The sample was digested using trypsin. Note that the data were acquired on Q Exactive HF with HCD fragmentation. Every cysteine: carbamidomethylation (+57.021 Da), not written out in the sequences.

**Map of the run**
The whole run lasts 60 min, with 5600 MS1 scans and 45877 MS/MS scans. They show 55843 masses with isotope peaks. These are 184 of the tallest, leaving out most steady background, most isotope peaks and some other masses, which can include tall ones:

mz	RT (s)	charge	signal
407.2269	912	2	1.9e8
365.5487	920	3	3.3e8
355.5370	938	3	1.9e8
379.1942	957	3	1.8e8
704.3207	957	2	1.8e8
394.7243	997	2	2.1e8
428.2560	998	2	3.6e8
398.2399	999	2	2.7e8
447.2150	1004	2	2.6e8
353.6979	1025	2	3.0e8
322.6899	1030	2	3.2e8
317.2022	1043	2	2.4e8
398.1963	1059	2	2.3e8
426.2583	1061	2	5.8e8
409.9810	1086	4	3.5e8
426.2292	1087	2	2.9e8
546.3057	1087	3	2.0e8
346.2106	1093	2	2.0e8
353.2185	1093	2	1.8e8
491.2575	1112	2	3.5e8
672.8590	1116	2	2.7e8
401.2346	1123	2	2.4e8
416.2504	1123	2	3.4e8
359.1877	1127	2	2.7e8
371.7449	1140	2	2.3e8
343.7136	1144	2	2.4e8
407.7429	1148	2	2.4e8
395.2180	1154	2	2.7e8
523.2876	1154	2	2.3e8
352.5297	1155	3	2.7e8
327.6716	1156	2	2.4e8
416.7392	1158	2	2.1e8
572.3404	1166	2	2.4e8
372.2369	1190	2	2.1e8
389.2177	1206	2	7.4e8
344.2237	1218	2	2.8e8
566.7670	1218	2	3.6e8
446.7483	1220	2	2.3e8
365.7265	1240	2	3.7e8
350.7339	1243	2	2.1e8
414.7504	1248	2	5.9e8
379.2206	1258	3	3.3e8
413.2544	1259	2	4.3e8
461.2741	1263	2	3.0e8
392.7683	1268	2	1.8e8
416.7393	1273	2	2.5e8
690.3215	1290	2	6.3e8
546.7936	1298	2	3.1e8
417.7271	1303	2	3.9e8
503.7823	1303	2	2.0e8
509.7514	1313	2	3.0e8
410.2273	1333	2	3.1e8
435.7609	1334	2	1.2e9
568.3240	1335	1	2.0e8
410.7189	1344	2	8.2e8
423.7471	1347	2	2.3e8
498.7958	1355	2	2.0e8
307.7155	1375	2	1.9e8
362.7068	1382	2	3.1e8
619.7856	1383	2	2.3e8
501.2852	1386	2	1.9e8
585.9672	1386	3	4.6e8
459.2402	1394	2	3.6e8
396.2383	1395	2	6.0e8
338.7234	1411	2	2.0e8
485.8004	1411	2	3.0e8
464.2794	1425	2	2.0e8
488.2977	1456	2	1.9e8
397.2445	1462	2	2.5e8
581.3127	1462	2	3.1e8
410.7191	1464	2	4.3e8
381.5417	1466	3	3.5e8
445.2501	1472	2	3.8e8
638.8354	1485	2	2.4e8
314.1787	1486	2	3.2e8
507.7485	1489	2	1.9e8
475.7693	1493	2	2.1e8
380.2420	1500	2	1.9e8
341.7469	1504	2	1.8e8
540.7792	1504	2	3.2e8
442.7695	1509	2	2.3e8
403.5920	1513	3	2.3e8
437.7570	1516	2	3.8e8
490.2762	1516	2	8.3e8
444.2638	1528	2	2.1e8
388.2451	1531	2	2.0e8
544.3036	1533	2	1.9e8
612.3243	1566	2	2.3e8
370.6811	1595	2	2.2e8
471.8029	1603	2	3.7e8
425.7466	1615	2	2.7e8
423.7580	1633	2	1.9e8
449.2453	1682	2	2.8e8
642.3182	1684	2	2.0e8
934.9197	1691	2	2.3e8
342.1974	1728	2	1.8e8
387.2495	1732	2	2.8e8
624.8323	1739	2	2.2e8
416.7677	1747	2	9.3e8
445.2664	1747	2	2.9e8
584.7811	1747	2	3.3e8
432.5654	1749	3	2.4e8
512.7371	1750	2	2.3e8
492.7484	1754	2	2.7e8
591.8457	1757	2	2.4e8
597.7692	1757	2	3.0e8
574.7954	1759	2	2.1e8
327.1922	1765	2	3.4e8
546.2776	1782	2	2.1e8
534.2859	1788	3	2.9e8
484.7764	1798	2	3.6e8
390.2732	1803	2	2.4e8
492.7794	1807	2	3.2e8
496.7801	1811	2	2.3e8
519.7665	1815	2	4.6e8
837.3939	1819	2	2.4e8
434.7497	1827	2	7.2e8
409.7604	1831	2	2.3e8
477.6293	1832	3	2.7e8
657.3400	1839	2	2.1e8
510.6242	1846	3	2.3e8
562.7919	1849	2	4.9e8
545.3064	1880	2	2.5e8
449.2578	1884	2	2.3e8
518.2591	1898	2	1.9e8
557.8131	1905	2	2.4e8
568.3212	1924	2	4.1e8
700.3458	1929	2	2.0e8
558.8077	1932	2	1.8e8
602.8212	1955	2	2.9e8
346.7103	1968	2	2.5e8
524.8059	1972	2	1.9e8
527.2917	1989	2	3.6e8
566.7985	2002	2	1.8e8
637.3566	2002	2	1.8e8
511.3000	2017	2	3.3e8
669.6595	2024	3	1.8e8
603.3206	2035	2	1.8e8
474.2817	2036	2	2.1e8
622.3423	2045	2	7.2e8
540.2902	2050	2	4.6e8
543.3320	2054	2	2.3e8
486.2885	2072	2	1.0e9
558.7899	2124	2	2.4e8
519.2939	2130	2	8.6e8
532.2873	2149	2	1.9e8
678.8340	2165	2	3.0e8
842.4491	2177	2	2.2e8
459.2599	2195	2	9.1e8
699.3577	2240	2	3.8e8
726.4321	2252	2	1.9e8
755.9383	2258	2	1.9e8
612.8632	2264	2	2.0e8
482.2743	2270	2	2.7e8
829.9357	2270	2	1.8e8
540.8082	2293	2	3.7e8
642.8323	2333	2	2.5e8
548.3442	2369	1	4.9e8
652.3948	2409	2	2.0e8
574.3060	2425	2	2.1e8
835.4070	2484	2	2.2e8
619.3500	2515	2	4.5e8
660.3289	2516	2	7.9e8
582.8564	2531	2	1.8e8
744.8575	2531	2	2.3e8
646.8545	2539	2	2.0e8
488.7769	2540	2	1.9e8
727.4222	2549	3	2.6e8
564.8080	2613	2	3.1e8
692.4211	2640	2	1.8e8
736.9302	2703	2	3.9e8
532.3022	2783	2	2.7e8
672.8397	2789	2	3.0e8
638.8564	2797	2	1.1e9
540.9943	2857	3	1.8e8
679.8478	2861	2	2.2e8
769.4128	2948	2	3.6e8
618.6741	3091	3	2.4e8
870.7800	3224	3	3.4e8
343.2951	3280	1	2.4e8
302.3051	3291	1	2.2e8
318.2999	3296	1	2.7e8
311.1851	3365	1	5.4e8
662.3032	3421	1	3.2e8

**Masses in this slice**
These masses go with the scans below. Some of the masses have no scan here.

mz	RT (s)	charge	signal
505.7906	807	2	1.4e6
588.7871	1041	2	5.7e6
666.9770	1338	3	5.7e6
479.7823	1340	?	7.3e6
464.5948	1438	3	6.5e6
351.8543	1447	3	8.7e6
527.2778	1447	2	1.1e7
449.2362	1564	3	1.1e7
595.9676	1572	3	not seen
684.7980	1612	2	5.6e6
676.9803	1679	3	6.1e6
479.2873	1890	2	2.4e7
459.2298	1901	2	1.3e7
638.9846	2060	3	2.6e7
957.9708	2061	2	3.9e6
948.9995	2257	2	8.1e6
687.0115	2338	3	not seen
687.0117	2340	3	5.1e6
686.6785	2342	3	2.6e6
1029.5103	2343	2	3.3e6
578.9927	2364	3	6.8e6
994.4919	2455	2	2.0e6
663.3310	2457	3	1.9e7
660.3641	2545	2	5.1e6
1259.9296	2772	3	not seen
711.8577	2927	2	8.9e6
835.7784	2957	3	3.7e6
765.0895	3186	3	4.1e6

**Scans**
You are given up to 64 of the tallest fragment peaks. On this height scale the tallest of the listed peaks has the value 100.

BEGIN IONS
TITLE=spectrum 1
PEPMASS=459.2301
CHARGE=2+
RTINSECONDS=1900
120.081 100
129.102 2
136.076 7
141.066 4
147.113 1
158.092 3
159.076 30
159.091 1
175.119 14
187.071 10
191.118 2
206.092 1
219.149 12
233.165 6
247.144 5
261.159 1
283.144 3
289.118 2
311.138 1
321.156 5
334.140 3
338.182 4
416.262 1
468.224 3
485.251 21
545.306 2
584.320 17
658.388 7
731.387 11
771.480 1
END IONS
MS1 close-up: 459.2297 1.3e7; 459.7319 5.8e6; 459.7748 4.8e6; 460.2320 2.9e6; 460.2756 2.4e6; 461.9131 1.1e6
Fragment matches:
  175.12 y1
  338.18 y2
  485.25 y3
  584.32 y4
  731.39 y5
  187.07 b2
  334.14 b3
  158.09 y1-17
  321.16 y2-17
  468.22 y3-17
  159.08 a2
  219.15 int. FV-28
  247.14 int. FV
  283.14 int. FY-28
  311.14 int. FY
  120.08 immonium F
  136.08 immonium Y
Possible sequences:
  DAFVFYR, very strong

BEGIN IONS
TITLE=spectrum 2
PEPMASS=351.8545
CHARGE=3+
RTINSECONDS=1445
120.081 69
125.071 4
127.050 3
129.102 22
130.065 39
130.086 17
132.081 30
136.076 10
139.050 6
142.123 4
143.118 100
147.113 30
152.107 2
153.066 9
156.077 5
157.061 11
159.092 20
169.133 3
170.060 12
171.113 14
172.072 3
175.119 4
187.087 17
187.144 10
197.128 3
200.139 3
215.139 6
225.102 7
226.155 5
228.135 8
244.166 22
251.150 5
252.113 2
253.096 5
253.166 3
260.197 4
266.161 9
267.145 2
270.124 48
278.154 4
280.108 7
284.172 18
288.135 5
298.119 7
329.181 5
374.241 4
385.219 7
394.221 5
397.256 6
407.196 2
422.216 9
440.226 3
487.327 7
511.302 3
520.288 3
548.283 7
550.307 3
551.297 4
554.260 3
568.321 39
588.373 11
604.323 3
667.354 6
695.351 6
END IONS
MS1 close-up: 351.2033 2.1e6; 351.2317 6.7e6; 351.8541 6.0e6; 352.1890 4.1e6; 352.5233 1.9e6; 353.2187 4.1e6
Fragment matches:
  147.11 y1
  284.17 y2
  397.26 y3
  511.30 y4
  568.32 y5
  129.10 y1-18
  130.09 y1-17
  266.16 y2-18
  267.15 y2-17
  551.30 y5-17
  298.12 b2-18
  288.14 a2
  228.14 int. GLG
  422.22 int. GNIH
  159.09 immonium W
Possible sequences:
  EWGLGNIHK, strong

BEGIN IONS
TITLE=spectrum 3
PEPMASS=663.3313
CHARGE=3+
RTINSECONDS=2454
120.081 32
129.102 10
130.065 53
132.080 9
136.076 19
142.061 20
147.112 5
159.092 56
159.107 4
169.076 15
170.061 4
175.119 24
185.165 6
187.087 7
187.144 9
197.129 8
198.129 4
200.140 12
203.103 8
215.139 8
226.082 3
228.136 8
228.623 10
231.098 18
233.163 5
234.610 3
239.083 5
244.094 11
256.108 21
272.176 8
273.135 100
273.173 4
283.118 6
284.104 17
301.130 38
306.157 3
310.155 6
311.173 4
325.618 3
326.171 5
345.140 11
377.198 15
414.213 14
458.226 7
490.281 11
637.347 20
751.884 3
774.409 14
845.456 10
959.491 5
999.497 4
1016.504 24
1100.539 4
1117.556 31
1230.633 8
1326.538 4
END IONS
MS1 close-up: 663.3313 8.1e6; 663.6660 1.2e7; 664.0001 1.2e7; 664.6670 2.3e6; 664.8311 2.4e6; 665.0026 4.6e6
Fragment matches:
  175.12 y1
  306.16 y2
  377.20 y3
  490.28 y4
  637.35 y5
  774.41 y6
  845.46 y7
  959.49 y8
  1016.50 y9
  1117.56 y10
  1230.63 y11
  301.13 b2
  414.21 b3
  999.50 y9-17
  1100.54 y10-17
  283.12 b2-18
  284.10 b2-17
  273.14 a2
  187.14 int. LT-28
  197.13 int. LT-18
  200.14 int. NL-28
  203.10 int. TE-28
  215.14 int. LT
  226.08 int. EN-18
  228.14 int. NL
  231.10 int. TE
  244.09 int. EN
  345.14 int. TEN
  458.23 int. LTEN
  120.08 immonium F
  159.09 immonium W
Possible sequences:
  NWLTENLTGNAHFLAMR, very strong

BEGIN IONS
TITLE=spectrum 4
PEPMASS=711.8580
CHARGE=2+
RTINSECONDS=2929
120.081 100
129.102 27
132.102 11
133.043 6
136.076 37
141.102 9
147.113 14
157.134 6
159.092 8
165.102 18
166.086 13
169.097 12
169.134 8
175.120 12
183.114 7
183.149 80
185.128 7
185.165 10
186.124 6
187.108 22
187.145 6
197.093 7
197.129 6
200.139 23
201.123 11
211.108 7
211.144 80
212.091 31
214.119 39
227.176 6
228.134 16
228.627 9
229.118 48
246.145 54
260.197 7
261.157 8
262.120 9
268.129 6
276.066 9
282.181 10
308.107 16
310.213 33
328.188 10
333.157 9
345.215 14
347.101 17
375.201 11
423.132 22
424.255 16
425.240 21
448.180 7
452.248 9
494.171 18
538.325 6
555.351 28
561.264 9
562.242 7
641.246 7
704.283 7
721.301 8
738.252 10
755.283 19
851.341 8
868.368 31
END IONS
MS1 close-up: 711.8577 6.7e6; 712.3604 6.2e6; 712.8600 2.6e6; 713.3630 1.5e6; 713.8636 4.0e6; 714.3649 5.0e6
Fragment matches:
  132.10 y1
  246.15 y2
  345.22 y3
  555.35 y5
  308.11 b2
  423.13 b3
  494.17 b4
  641.25 b5
  755.28 b6
  868.37 b7
  228.13 y2-18
  229.12 y2-17
  328.19 y3-17
  538.33 y5-17
  738.25 b6-17
  851.34 b7-17
  310.21 int. PIV
  333.16 int. AFN
  347.10 int. CDA
  375.20 int. FNI
  424.26 int. PIVN
  448.18 int. DAFN
  120.08 immonium F
  133.04 immonium C(cam)
Possible sequences:
  FCDAFNIPIVNL, very strong

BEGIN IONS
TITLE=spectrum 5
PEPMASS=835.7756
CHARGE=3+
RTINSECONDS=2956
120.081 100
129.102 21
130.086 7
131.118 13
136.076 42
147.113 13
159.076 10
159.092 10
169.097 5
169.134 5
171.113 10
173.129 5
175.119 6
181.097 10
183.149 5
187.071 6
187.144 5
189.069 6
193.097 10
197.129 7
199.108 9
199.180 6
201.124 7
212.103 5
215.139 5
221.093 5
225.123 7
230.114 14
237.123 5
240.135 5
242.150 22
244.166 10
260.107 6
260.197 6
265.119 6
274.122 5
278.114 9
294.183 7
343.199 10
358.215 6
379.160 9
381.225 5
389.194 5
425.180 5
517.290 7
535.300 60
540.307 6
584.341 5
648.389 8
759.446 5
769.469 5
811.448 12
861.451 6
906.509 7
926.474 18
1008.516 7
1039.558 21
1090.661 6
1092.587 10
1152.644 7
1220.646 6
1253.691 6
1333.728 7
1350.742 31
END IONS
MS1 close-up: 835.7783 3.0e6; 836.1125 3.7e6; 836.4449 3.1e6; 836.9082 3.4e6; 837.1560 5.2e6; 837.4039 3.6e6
Fragment matches:
  147.11 y1
  381.23 y3
  535.30 y5
  648.39 y6
  811.45 y7
  926.47 y8
  1039.56 y9
  1152.64 y10
  1253.69 y11
  1350.74 y12
  242.15 b2
  343.20 b3
  584.34 b5
  861.45 b7
  1008.52 b8
  129.10 y1-18
  130.09 y1-17
  1333.73 y12-17
  225.12 b2-17
  171.11 int. PT-28
  181.10 int. PT-18
  187.14 int. TI-28
  197.13 int. TI-18
  199.11 int. PT
  212.10 int. QT-18
  215.14 int. TI
  230.11 int. QT
  278.11 int. YN
  389.19 int. PGPH
  425.18 int. YNF
  540.31 int. PTILD
  120.08 immonium F
  136.08 immonium Y
Possible sequences:
  IQTQLYNFFPTILDYLPGPHK, very strong

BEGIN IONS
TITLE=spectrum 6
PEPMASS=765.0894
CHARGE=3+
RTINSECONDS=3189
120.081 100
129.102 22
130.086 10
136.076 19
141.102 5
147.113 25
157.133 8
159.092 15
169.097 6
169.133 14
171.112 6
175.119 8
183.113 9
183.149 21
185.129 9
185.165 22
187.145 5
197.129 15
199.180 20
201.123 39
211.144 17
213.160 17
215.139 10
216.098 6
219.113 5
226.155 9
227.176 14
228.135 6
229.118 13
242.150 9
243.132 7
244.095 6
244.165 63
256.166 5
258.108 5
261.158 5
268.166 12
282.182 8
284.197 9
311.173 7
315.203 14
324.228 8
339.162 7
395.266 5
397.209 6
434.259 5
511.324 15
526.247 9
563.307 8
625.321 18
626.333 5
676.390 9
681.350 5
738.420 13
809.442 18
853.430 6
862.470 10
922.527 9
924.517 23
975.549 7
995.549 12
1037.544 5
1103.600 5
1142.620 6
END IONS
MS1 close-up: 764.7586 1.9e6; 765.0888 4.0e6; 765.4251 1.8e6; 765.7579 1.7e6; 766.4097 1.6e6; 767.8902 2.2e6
Fragment matches:
  147.11 y1
  244.17 y2
  315.20 y3
  511.32 y5
  256.17 y5^2
  924.52 y9
  995.55 y10
  1142.62 y11
  229.12 b2
  625.32 b6
  853.43 b8
  1037.54 b10
  129.10 y1-18
  130.09 y1-17
  226.16 y2-18
  563.31 y11-17^2
  201.12 a2
  141.10 int. AP-28
  157.13 int. IA-28
  169.10 int. AP
  169.13 int. VP-28
  171.11 int. VA
  185.13 int. IA
  185.17 int. VI-28
  197.13 int. VP
  213.16 int. VI
  215.14 int. EL-28
  219.11 int. FA
  228.14 int. LN
  243.13 int. EL
  258.11 int. AGE
  261.16 int. LF
  268.17 int. PVA
  284.20 int. VIA
  311.17 int. NPV
  397.21 int. PVAE
  526.25 int. PVAEE
  120.08 immonium F
Possible sequences:
  EVPVAEEVIALFAGELNPVAPK picked at isotope +1, very strong

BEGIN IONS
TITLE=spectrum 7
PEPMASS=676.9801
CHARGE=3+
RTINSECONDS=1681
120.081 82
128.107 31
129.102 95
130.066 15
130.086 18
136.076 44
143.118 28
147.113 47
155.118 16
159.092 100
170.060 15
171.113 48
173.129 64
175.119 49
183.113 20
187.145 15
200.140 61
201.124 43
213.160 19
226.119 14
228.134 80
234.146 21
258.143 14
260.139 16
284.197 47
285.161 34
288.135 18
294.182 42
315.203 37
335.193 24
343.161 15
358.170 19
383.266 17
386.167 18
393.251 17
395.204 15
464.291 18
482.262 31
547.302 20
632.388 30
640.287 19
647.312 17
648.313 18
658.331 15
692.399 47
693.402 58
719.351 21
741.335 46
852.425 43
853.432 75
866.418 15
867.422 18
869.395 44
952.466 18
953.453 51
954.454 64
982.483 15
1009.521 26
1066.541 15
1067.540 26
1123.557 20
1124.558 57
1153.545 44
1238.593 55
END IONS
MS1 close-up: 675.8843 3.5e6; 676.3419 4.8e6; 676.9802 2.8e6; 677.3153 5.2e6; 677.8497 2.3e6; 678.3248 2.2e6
Fragment matches:
  175.12 y1
  395.20 y3
  640.29 y5
  741.34 y6
  869.40 y7
  982.48 y8
  1153.55 y10
  201.12 b2
  183.11 b2-18
  173.13 a2
  136.08 immonium Y
  159.09 immonium W
Possible sequences:
  VTWMDDKGNIQTNMGYR, very strong

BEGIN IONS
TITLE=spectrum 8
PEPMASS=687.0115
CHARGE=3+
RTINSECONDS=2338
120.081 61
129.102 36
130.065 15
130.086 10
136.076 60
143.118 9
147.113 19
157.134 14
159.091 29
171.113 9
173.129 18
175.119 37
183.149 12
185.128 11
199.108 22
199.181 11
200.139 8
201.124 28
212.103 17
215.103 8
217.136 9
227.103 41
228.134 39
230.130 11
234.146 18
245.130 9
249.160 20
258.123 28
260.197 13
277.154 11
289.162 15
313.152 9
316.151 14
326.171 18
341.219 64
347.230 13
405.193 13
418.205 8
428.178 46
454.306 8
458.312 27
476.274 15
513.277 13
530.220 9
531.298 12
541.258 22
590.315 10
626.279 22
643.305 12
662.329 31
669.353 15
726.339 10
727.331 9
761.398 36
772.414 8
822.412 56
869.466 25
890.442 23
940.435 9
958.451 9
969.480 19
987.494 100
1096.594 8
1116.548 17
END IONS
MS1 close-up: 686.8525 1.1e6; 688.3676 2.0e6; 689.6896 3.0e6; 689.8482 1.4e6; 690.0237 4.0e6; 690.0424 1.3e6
Fragment matches:
  175.12 y1
  289.16 y2
  418.21 y3
  662.33 y5
  761.40 y6
  890.44 y7
  987.49 y8
  530.22 b5
  643.31 b6
  958.45 b9
  513.28 y4-18
  969.48 y8-18
  626.28 b6-17
  726.34 b7-18
  727.33 b7-17
  940.44 b9-18
  316.15 int. TVD
  326.17 int. DIP
Possible sequences:
  QATDNITVDIPEVMIENR picked at isotope +1, very strong

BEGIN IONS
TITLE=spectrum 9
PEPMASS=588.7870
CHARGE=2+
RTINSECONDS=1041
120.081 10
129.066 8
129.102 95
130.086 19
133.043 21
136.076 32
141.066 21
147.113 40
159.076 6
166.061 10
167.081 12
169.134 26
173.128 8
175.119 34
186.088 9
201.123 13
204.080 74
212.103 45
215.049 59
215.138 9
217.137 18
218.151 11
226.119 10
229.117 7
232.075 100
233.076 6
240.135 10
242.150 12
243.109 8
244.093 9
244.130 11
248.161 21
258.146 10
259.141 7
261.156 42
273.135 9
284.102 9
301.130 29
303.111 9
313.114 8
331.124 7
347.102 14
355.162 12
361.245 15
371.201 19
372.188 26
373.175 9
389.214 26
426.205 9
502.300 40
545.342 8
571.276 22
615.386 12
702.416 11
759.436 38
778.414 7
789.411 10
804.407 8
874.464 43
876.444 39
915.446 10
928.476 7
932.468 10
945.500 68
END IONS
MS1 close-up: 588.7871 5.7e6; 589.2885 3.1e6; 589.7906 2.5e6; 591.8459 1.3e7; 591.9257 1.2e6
Fragment matches:
  147.11 y1
  261.16 y2
  389.21 y3
  502.30 y4
  615.39 y5
  702.42 y6
  759.44 y7
  874.46 y8
  945.50 y9
  232.08 b2
  303.11 b3
  129.10 y1-18
  130.09 y1-17
  244.13 y2-17
  371.20 y3-18
  372.19 y3-17
  928.48 y9-17
  204.08 a2
  173.13 int. SI-28
  201.12 int. SI
  240.14 int. GSI-18
  242.15 int. LQ
  243.11 int. QN
  244.09 int. ADG
  258.15 int. GSI
  331.12 int. ADGS
  347.10 int. CAD
  373.18 int. DGSI
  133.04 immonium C(cam)
Possible sequences:
  ACADGSILQNK, very strong

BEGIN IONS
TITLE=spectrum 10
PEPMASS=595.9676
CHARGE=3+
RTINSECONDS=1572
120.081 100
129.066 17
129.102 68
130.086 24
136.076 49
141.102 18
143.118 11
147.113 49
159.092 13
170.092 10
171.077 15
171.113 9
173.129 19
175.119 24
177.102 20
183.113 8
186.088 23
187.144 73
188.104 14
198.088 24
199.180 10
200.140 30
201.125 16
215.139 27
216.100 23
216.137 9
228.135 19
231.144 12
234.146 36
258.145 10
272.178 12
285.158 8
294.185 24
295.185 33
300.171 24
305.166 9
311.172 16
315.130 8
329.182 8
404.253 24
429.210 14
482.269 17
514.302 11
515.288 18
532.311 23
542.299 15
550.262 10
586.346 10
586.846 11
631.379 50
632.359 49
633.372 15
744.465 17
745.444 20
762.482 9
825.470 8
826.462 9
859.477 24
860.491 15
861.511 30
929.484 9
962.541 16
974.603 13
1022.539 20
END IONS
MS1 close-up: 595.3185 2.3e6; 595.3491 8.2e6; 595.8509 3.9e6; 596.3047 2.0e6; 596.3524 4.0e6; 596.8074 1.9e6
Fragment matches:
  175.12 y1
  859.48 y8
  1022.54 y9
  129.07 b2
  186.09 b3
  198.09 int. GSA-18
  216.10 int. GSA
  258.15 int. LGS
  285.16 int. NLG
  329.18 int. LGSA
  120.08 immonium F
  136.08 immonium Y
Possible sequences:
  AGGFGSSSLYNLGSANKR, strong

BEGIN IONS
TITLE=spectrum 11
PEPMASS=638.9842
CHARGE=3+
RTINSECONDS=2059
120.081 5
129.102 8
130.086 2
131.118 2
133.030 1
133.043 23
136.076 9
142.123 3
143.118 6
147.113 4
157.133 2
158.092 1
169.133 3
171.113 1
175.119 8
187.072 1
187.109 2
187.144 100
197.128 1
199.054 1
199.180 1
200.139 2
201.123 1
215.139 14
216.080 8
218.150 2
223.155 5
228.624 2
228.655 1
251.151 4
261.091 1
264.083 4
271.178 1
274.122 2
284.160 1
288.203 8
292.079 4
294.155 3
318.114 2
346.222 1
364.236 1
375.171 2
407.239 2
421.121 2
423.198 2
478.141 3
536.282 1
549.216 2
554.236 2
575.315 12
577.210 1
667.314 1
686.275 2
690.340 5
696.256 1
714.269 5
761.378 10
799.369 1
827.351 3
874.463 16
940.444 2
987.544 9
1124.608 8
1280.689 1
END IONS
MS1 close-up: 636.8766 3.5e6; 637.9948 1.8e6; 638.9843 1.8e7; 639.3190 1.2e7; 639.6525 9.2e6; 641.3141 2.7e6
Fragment matches:
  175.12 y1
  288.20 y2
  575.32 y5
  690.34 y6
  761.38 y7
  874.46 y8
  987.54 y9
  1124.61 y10
  1280.69 y12
  215.14 b2
  375.17 b3
  158.09 y1-17
  271.18 y2-17
  197.13 b2-18
  187.14 a2
  187.07 int. EG
  223.16 int. HI-28
  251.15 int. HI
  261.09 int. ME
  264.08 int. CM-28
  274.12 int. LC
  292.08 int. CM
  294.16 int. GVH
  318.11 int. MEG
  364.24 int. HIL
  407.24 int. GVHI
  421.12 int. CME
  423.20 int. EGVH
  478.14 int. CMEG
  133.04 immonium C(cam)
Possible sequences:
  TLCMEGVHILADGTELR, very strong

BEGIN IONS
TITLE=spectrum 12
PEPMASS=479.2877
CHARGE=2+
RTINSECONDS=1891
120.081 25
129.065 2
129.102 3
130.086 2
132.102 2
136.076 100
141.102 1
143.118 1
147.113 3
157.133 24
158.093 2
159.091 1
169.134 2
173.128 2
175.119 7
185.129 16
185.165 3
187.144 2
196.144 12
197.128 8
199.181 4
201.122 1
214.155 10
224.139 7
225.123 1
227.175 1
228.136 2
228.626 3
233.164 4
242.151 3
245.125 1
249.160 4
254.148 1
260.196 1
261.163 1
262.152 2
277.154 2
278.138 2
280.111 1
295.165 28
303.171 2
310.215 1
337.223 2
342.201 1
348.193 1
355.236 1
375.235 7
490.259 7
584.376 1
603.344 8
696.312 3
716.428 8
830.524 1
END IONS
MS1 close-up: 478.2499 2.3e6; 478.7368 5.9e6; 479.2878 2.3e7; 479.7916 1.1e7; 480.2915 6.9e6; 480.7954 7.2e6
Fragment matches:
  175.12 y1
  262.15 y2
  375.24 y3
  490.26 y4
  603.34 y5
  716.43 y6
  242.15 b2
  355.24 b3
  158.09 y1-17
  245.13 y2-17
  224.14 b2-18
  225.12 b2-17
  337.22 b3-18
  214.16 a2
Possible sequences:
  QLILDLSR, very strong

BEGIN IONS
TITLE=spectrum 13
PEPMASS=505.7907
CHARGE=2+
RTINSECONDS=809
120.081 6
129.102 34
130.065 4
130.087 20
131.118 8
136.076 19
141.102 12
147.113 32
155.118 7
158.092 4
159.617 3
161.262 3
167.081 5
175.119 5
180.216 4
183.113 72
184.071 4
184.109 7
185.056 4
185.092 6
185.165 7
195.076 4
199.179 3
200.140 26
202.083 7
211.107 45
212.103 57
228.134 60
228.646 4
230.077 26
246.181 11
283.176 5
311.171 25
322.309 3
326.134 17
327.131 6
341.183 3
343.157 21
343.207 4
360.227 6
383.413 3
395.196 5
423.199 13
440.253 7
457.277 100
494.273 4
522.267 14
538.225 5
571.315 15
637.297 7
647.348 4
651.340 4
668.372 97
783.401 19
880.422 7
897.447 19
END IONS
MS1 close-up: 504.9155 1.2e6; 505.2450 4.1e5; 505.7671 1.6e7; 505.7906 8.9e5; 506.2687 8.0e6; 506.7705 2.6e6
Fragment matches: nothing assigned
Possible sequences: not identified

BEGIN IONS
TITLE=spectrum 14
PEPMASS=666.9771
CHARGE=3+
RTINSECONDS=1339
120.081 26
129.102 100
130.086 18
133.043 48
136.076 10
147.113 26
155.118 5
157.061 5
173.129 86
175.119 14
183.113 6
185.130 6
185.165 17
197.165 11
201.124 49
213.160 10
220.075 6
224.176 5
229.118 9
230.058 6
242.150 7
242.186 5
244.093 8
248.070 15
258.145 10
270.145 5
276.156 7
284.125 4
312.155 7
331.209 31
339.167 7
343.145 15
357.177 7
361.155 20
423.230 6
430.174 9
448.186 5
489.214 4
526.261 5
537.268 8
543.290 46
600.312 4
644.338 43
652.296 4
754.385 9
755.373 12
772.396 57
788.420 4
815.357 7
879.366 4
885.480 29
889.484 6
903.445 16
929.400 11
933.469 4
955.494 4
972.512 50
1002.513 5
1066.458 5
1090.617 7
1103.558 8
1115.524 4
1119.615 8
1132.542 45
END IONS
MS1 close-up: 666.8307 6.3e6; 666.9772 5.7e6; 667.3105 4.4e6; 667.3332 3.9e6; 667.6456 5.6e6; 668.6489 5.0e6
Fragment matches:
  147.11 y1
  276.16 y2
  537.27 y4
  652.30 y5
  815.36 y6
  929.40 y7
  1066.46 y8
  879.37 y14^2
  242.19 b2
  933.47 b8
  129.10 y1-18
  130.09 y1-17
  258.15 y2-18
  224.18 b2-18
  120.08 immonium F
  136.08 immonium Y
Possible sequences:
  KLATEFENHNYDNFEK, very strong
Looks chimeric with: SICSLQTPDGVR, 2+, precursor 666.83. Ions: y1 175.12, b2 201.12, y3 331.21, b3 361.16, b4 448.19, y5 543.29, y6 644.34, y7 772.40, y8 885.48, y9 972.51, y10 1132.54

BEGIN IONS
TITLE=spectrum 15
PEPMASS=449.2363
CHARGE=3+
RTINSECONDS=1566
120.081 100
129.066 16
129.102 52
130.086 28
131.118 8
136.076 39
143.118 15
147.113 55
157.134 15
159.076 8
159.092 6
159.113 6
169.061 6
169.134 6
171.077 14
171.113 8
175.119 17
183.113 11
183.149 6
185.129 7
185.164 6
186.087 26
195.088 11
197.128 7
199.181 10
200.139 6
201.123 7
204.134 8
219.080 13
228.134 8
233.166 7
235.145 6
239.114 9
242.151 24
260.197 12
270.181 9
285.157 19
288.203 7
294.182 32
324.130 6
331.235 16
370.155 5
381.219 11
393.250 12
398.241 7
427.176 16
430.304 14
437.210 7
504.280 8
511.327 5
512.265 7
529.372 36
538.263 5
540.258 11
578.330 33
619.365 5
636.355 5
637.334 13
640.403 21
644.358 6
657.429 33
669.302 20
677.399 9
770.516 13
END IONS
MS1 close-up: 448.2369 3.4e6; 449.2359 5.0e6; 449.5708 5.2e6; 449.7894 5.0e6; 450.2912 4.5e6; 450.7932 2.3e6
Fragment matches:
  147.11 y1
  294.18 y2
  393.25 y3
  197.13 y3^2
  578.33 y5
  677.40 y6
  370.16 b3
  427.18 b4
  540.26 b5
  669.30 b6
  129.10 y1-18
  130.09 y1-17
  504.28 y4-17
  512.27 a5
  285.16 int. VGQ
  120.08 immonium F
Possible sequences:
  MTHGIEVGQVFK, very strong

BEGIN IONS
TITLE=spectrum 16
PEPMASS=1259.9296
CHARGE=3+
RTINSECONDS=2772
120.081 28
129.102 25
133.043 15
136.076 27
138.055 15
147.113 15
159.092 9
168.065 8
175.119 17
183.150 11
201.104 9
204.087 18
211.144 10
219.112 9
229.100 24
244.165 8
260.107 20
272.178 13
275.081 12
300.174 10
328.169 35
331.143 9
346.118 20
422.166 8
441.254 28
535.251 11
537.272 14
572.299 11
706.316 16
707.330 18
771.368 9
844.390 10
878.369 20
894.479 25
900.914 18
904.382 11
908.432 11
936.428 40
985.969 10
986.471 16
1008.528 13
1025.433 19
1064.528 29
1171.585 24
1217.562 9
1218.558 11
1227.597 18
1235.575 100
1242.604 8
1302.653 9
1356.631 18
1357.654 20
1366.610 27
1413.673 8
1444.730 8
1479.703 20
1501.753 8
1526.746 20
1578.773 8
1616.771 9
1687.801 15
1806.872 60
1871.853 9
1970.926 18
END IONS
Fragment matches: nothing assigned
Possible sequences: no reliable match

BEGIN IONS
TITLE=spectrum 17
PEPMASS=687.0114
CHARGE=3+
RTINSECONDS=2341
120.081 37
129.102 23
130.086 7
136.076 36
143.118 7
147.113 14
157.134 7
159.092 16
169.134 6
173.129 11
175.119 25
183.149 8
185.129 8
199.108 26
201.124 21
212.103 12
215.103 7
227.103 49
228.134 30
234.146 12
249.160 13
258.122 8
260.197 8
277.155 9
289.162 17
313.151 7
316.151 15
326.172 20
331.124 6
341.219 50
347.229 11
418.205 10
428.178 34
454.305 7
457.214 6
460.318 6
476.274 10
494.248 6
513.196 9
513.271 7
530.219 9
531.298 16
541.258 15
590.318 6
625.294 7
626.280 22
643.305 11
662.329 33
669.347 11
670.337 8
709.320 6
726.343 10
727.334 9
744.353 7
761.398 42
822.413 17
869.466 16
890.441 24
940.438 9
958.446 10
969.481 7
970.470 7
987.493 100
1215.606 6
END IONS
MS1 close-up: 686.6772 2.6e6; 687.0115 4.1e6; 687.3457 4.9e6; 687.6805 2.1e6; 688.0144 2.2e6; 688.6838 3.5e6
Fragment matches:
  175.12 y1
  289.16 y2
  418.21 y3
  662.33 y5
  761.40 y6
  890.44 y7
  987.49 y8
  494.25 y8^2
  1215.61 y10
  530.22 b5
  643.31 b6
  744.35 b7
  958.45 b9
  969.48 y8-18
  970.47 y8-17
  513.20 b5-17
  625.29 b6-18
  626.28 b6-17
  726.34 b7-18
  940.44 b9-18
  316.15 int. TVD
  326.17 int. DIP
  331.12 int. TDN
  457.21 int. PEVM
Possible sequences:
  QATDNITVDIPEVMIENR picked at isotope +1, very strong

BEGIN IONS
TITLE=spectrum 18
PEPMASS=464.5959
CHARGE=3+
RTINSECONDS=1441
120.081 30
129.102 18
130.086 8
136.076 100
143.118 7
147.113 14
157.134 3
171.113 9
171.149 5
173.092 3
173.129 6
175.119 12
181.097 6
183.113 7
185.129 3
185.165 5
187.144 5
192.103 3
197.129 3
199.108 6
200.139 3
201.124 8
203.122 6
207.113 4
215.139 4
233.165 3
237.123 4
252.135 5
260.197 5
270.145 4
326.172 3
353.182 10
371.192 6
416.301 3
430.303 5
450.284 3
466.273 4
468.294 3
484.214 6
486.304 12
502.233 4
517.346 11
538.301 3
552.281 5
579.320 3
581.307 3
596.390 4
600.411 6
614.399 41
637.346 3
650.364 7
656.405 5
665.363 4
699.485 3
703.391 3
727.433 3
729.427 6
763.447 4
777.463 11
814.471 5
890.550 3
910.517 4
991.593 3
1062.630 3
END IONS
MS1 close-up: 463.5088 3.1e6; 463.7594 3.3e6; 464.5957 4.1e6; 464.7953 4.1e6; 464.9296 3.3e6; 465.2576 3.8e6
Fragment matches:
  147.11 y1
  416.30 y3
  517.35 y4
  614.40 y5
  777.46 y6
  890.55 y7
  991.59 y8
  1062.63 y9
  502.23 b5
  129.10 y1-18
  130.09 y1-17
  200.14 y3-17^2
  596.39 y5-18
  171.11 int. PT-28
  173.09 int. TA
  181.10 int. PT-18
  187.14 int. TI-28
  197.13 int. TI-18
  199.11 int. PT
  215.14 int. TI
  252.14 int. PTA-18
  270.15 int. PTA
  371.19 int. PTAT
  468.29 int. PTIR
  136.08 immonium Y
Possible sequences:
  MPTATIYPTIRK, very strong

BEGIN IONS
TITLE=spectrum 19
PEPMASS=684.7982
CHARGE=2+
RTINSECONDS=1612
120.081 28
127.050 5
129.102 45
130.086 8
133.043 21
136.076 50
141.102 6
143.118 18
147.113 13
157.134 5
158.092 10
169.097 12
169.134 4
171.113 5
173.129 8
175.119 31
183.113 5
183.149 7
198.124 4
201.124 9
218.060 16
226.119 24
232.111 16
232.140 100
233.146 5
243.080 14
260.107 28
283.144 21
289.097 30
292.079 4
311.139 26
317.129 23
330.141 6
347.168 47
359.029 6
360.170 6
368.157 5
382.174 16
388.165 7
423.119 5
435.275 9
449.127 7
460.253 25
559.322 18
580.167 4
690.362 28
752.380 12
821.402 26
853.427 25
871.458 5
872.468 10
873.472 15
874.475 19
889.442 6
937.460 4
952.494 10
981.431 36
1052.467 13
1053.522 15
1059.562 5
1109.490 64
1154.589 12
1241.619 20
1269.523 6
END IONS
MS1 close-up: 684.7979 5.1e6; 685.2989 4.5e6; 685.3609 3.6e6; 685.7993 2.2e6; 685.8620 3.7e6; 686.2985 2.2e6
Fragment matches:
  175.12 y1
  232.14 y2
  347.17 y3
  460.25 y4
  559.32 y5
  690.36 y6
  821.40 y7
  981.43 y8
  1052.47 y9
  1109.49 y10
  1269.52 y11
  260.11 b2
  317.13 b3
  388.17 b4
  158.09 y1-17
  330.14 y3-17
  232.11 a2
  360.17 a4
  218.06 int. CG
  289.10 int. CGA
  292.08 int. CM
  423.12 int. CMM
  449.13 int. CGAC
  133.04 immonium C(cam)
  233.15 y2 M+1
Possible sequences:
  VCGACMMVIN[Deamidated]GR, very strong

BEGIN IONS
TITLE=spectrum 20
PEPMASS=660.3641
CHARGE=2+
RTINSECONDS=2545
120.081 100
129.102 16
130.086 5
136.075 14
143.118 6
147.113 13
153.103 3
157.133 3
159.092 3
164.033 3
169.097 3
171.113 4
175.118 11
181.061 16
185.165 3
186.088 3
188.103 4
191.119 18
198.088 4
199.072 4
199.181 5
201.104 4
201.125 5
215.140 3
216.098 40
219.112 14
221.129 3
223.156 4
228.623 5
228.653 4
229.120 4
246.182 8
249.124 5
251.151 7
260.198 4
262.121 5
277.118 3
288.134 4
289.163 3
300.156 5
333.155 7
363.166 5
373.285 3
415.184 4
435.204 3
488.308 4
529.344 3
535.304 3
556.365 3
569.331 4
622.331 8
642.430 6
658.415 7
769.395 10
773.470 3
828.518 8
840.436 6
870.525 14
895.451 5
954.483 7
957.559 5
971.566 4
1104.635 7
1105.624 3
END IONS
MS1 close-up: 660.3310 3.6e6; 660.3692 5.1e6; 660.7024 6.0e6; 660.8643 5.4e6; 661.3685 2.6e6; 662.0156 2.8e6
Fragment matches:
  147.11 y1
  260.20 y2
  373.29 y3
  488.31 y4
  658.42 y6
  828.52 y8
  957.56 y9
  1104.64 y10
  216.10 b2
  363.17 b3
  129.10 y1-18
  130.09 y1-17
  198.09 b2-18
  199.07 b2-17
  188.10 a2
  143.12 int. GI-28
  171.11 int. GI
  201.13 int. DL-28
  229.12 int. DL
  249.12 int. FE-28
  277.12 int. FE
  300.16 int. EGI
  120.08 immonium F
Possible sequences:
  SQFEGIVADLIK, very strong
Looks chimeric with: HLGMIAGGTGITPMLQLIR, 3+, precursor 660.37. Ions: y1 175.12, b2 251.15, y4 529.34, y5 642.43, y6 773.47, y7 870.53, b10 895.45, y8 971.57

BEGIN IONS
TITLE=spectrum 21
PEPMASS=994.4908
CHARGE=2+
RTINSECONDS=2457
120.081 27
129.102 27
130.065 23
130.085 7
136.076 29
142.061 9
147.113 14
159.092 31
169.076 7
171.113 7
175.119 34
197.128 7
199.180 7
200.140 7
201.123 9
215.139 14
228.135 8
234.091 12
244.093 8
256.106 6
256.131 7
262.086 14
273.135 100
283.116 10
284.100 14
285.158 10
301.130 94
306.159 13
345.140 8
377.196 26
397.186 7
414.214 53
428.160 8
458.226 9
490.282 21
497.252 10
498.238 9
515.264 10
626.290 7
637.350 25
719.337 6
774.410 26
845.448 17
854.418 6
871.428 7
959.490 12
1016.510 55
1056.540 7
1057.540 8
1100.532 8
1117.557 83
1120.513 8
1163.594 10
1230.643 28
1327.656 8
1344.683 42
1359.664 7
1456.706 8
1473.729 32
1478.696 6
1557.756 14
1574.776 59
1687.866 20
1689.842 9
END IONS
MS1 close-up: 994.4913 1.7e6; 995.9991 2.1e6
Same neutral mass as scan 3, in a different charge state and at about the same time. The peaks in common include that scan's y4, y5, y6, y7, y8, y9, y10 and y11.
Fragment matches:
  175.12 y1
  306.16 y2
  377.20 y3
  490.28 y4
  637.35 y5
  774.41 y6
  845.45 y7
  959.49 y8
  1016.51 y9
  1117.56 y10
  1230.64 y11
  1344.68 y12
  1473.73 y13
  1574.78 y14
  1687.87 y15
  301.13 b2
  414.21 b3
  515.26 b4
  871.43 b7
  1100.53 y10-17
  1327.66 y12-17
  1456.71 y13-17
  1557.76 y14-17
  283.12 b2-18
  284.10 b2-17
  397.19 b3-17
  497.25 b4-18
  498.24 b4-17
  626.29 b5-18
  273.14 a2
  197.13 int. LT-18
  200.14 int. NL-28
  215.14 int. LT
  228.14 int. NL
  244.09 int. EN
  345.14 int. TEN
  458.23 int. LTEN
  120.08 immonium F
  159.09 immonium W
Possible sequences:
  NWLTENLTGNAHFLAMR, very strong

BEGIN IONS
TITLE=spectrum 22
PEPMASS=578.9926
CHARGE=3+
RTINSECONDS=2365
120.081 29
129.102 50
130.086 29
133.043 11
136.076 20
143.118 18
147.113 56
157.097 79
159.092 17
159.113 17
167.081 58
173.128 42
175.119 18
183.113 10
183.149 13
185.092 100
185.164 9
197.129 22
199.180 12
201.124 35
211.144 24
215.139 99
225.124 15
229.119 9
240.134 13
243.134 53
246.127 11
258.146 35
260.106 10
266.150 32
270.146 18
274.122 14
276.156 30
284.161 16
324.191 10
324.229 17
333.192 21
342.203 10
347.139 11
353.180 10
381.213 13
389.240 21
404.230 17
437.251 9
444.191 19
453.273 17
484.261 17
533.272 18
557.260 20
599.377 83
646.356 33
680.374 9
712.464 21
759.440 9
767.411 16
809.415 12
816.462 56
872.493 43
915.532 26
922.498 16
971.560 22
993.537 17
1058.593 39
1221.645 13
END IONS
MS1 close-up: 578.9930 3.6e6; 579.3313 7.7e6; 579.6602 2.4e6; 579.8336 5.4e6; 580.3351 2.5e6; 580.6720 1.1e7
Fragment matches:
  175.12 y1
  437.25 y3
  680.37 y5
  809.42 y6
  922.50 y7
  993.54 y8
  1221.65 y10
  201.12 b2
  183.11 b2-18
  270.15 b3-18
  173.13 a2
  136.08 immonium Y
Possible sequences:
  LSSLLDLALEKDYVR, strong

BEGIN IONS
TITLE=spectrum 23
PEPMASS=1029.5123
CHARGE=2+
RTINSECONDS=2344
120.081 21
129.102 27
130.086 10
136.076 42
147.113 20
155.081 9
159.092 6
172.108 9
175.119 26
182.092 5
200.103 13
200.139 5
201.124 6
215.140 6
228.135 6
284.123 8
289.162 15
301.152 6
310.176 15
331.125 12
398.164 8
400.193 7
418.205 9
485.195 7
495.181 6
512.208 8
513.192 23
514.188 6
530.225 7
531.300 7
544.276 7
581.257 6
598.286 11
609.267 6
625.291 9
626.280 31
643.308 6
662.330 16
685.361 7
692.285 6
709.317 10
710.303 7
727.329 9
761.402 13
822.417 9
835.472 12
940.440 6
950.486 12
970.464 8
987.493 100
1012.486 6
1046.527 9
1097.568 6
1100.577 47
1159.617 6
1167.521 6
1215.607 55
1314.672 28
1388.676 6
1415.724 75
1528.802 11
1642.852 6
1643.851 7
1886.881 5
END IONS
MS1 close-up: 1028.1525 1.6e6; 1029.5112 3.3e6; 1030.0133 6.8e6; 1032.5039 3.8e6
Fragment matches:
  175.12 y1
  289.16 y2
  418.21 y3
  662.33 y5
  761.40 y6
  987.49 y8
  1100.58 y9
  1215.61 y10
  1314.67 y11
  1415.72 y12
  1528.80 y13
  1642.85 y14
  200.10 b2
  301.15 b3
  530.23 b5
  643.31 b6
  400.19 y3-18
  970.46 y8-17
  182.09 b2-18
  284.12 b3-17
  398.16 b4-18
  512.21 b5-18
  513.19 b5-17
  625.29 b6-18
  626.28 b6-17
  727.33 b7-17
  940.44 b9-18
  172.11 a2
  200.14 int. NI-28
  201.12 int. TV
  215.14 int. IT
  228.14 int. NI
  331.13 int. TDN
  1643.85 y14 M+1
Possible sequences:
  QATDNITVDIPEVMIENR, very strong

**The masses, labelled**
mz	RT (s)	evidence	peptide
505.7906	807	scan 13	unlabelled
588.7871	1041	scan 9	ACADGSILQNK
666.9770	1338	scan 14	KLATEFENHNYDNFEK
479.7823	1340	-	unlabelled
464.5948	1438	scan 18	MPTATIYPTIRK
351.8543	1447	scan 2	EWGLGNIHK
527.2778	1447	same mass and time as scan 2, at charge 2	EWGLGNIHK
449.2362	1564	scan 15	MTHGIEVGQVFK
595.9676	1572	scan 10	AGGFGSSSLYNLGSANKR
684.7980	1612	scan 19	VCGACMMVIN[Deamidated]GR
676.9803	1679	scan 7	VTWMDDKGNIQTNMGYR
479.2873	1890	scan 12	QLILDLSR
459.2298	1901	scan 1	DAFVFYR
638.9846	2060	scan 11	TLCMEGVHILADGTELR
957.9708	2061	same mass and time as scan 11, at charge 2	TLCMEGVHILADGTELR
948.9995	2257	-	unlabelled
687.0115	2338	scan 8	QATDNITVDIPEVMIENR picked at isotope +1
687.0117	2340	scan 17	QATDNITVDIPEVMIENR picked at isotope +1
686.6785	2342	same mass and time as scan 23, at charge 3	QATDNITVDIPEVMIENR
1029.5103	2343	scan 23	QATDNITVDIPEVMIENR
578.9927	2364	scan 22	LSSLLDLALEKDYVR
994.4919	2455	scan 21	NWLTENLTGNAHFLAMR
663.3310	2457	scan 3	NWLTENLTGNAHFLAMR
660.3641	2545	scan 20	SQFEGIVADLIK
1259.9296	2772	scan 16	unlabelled
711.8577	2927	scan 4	FCDAFNIPIVNL
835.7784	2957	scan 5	IQTQLYNFFPTILDYLPGPHK
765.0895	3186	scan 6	EVPVAEEVIALFAGELNPVAPK picked at isotope +1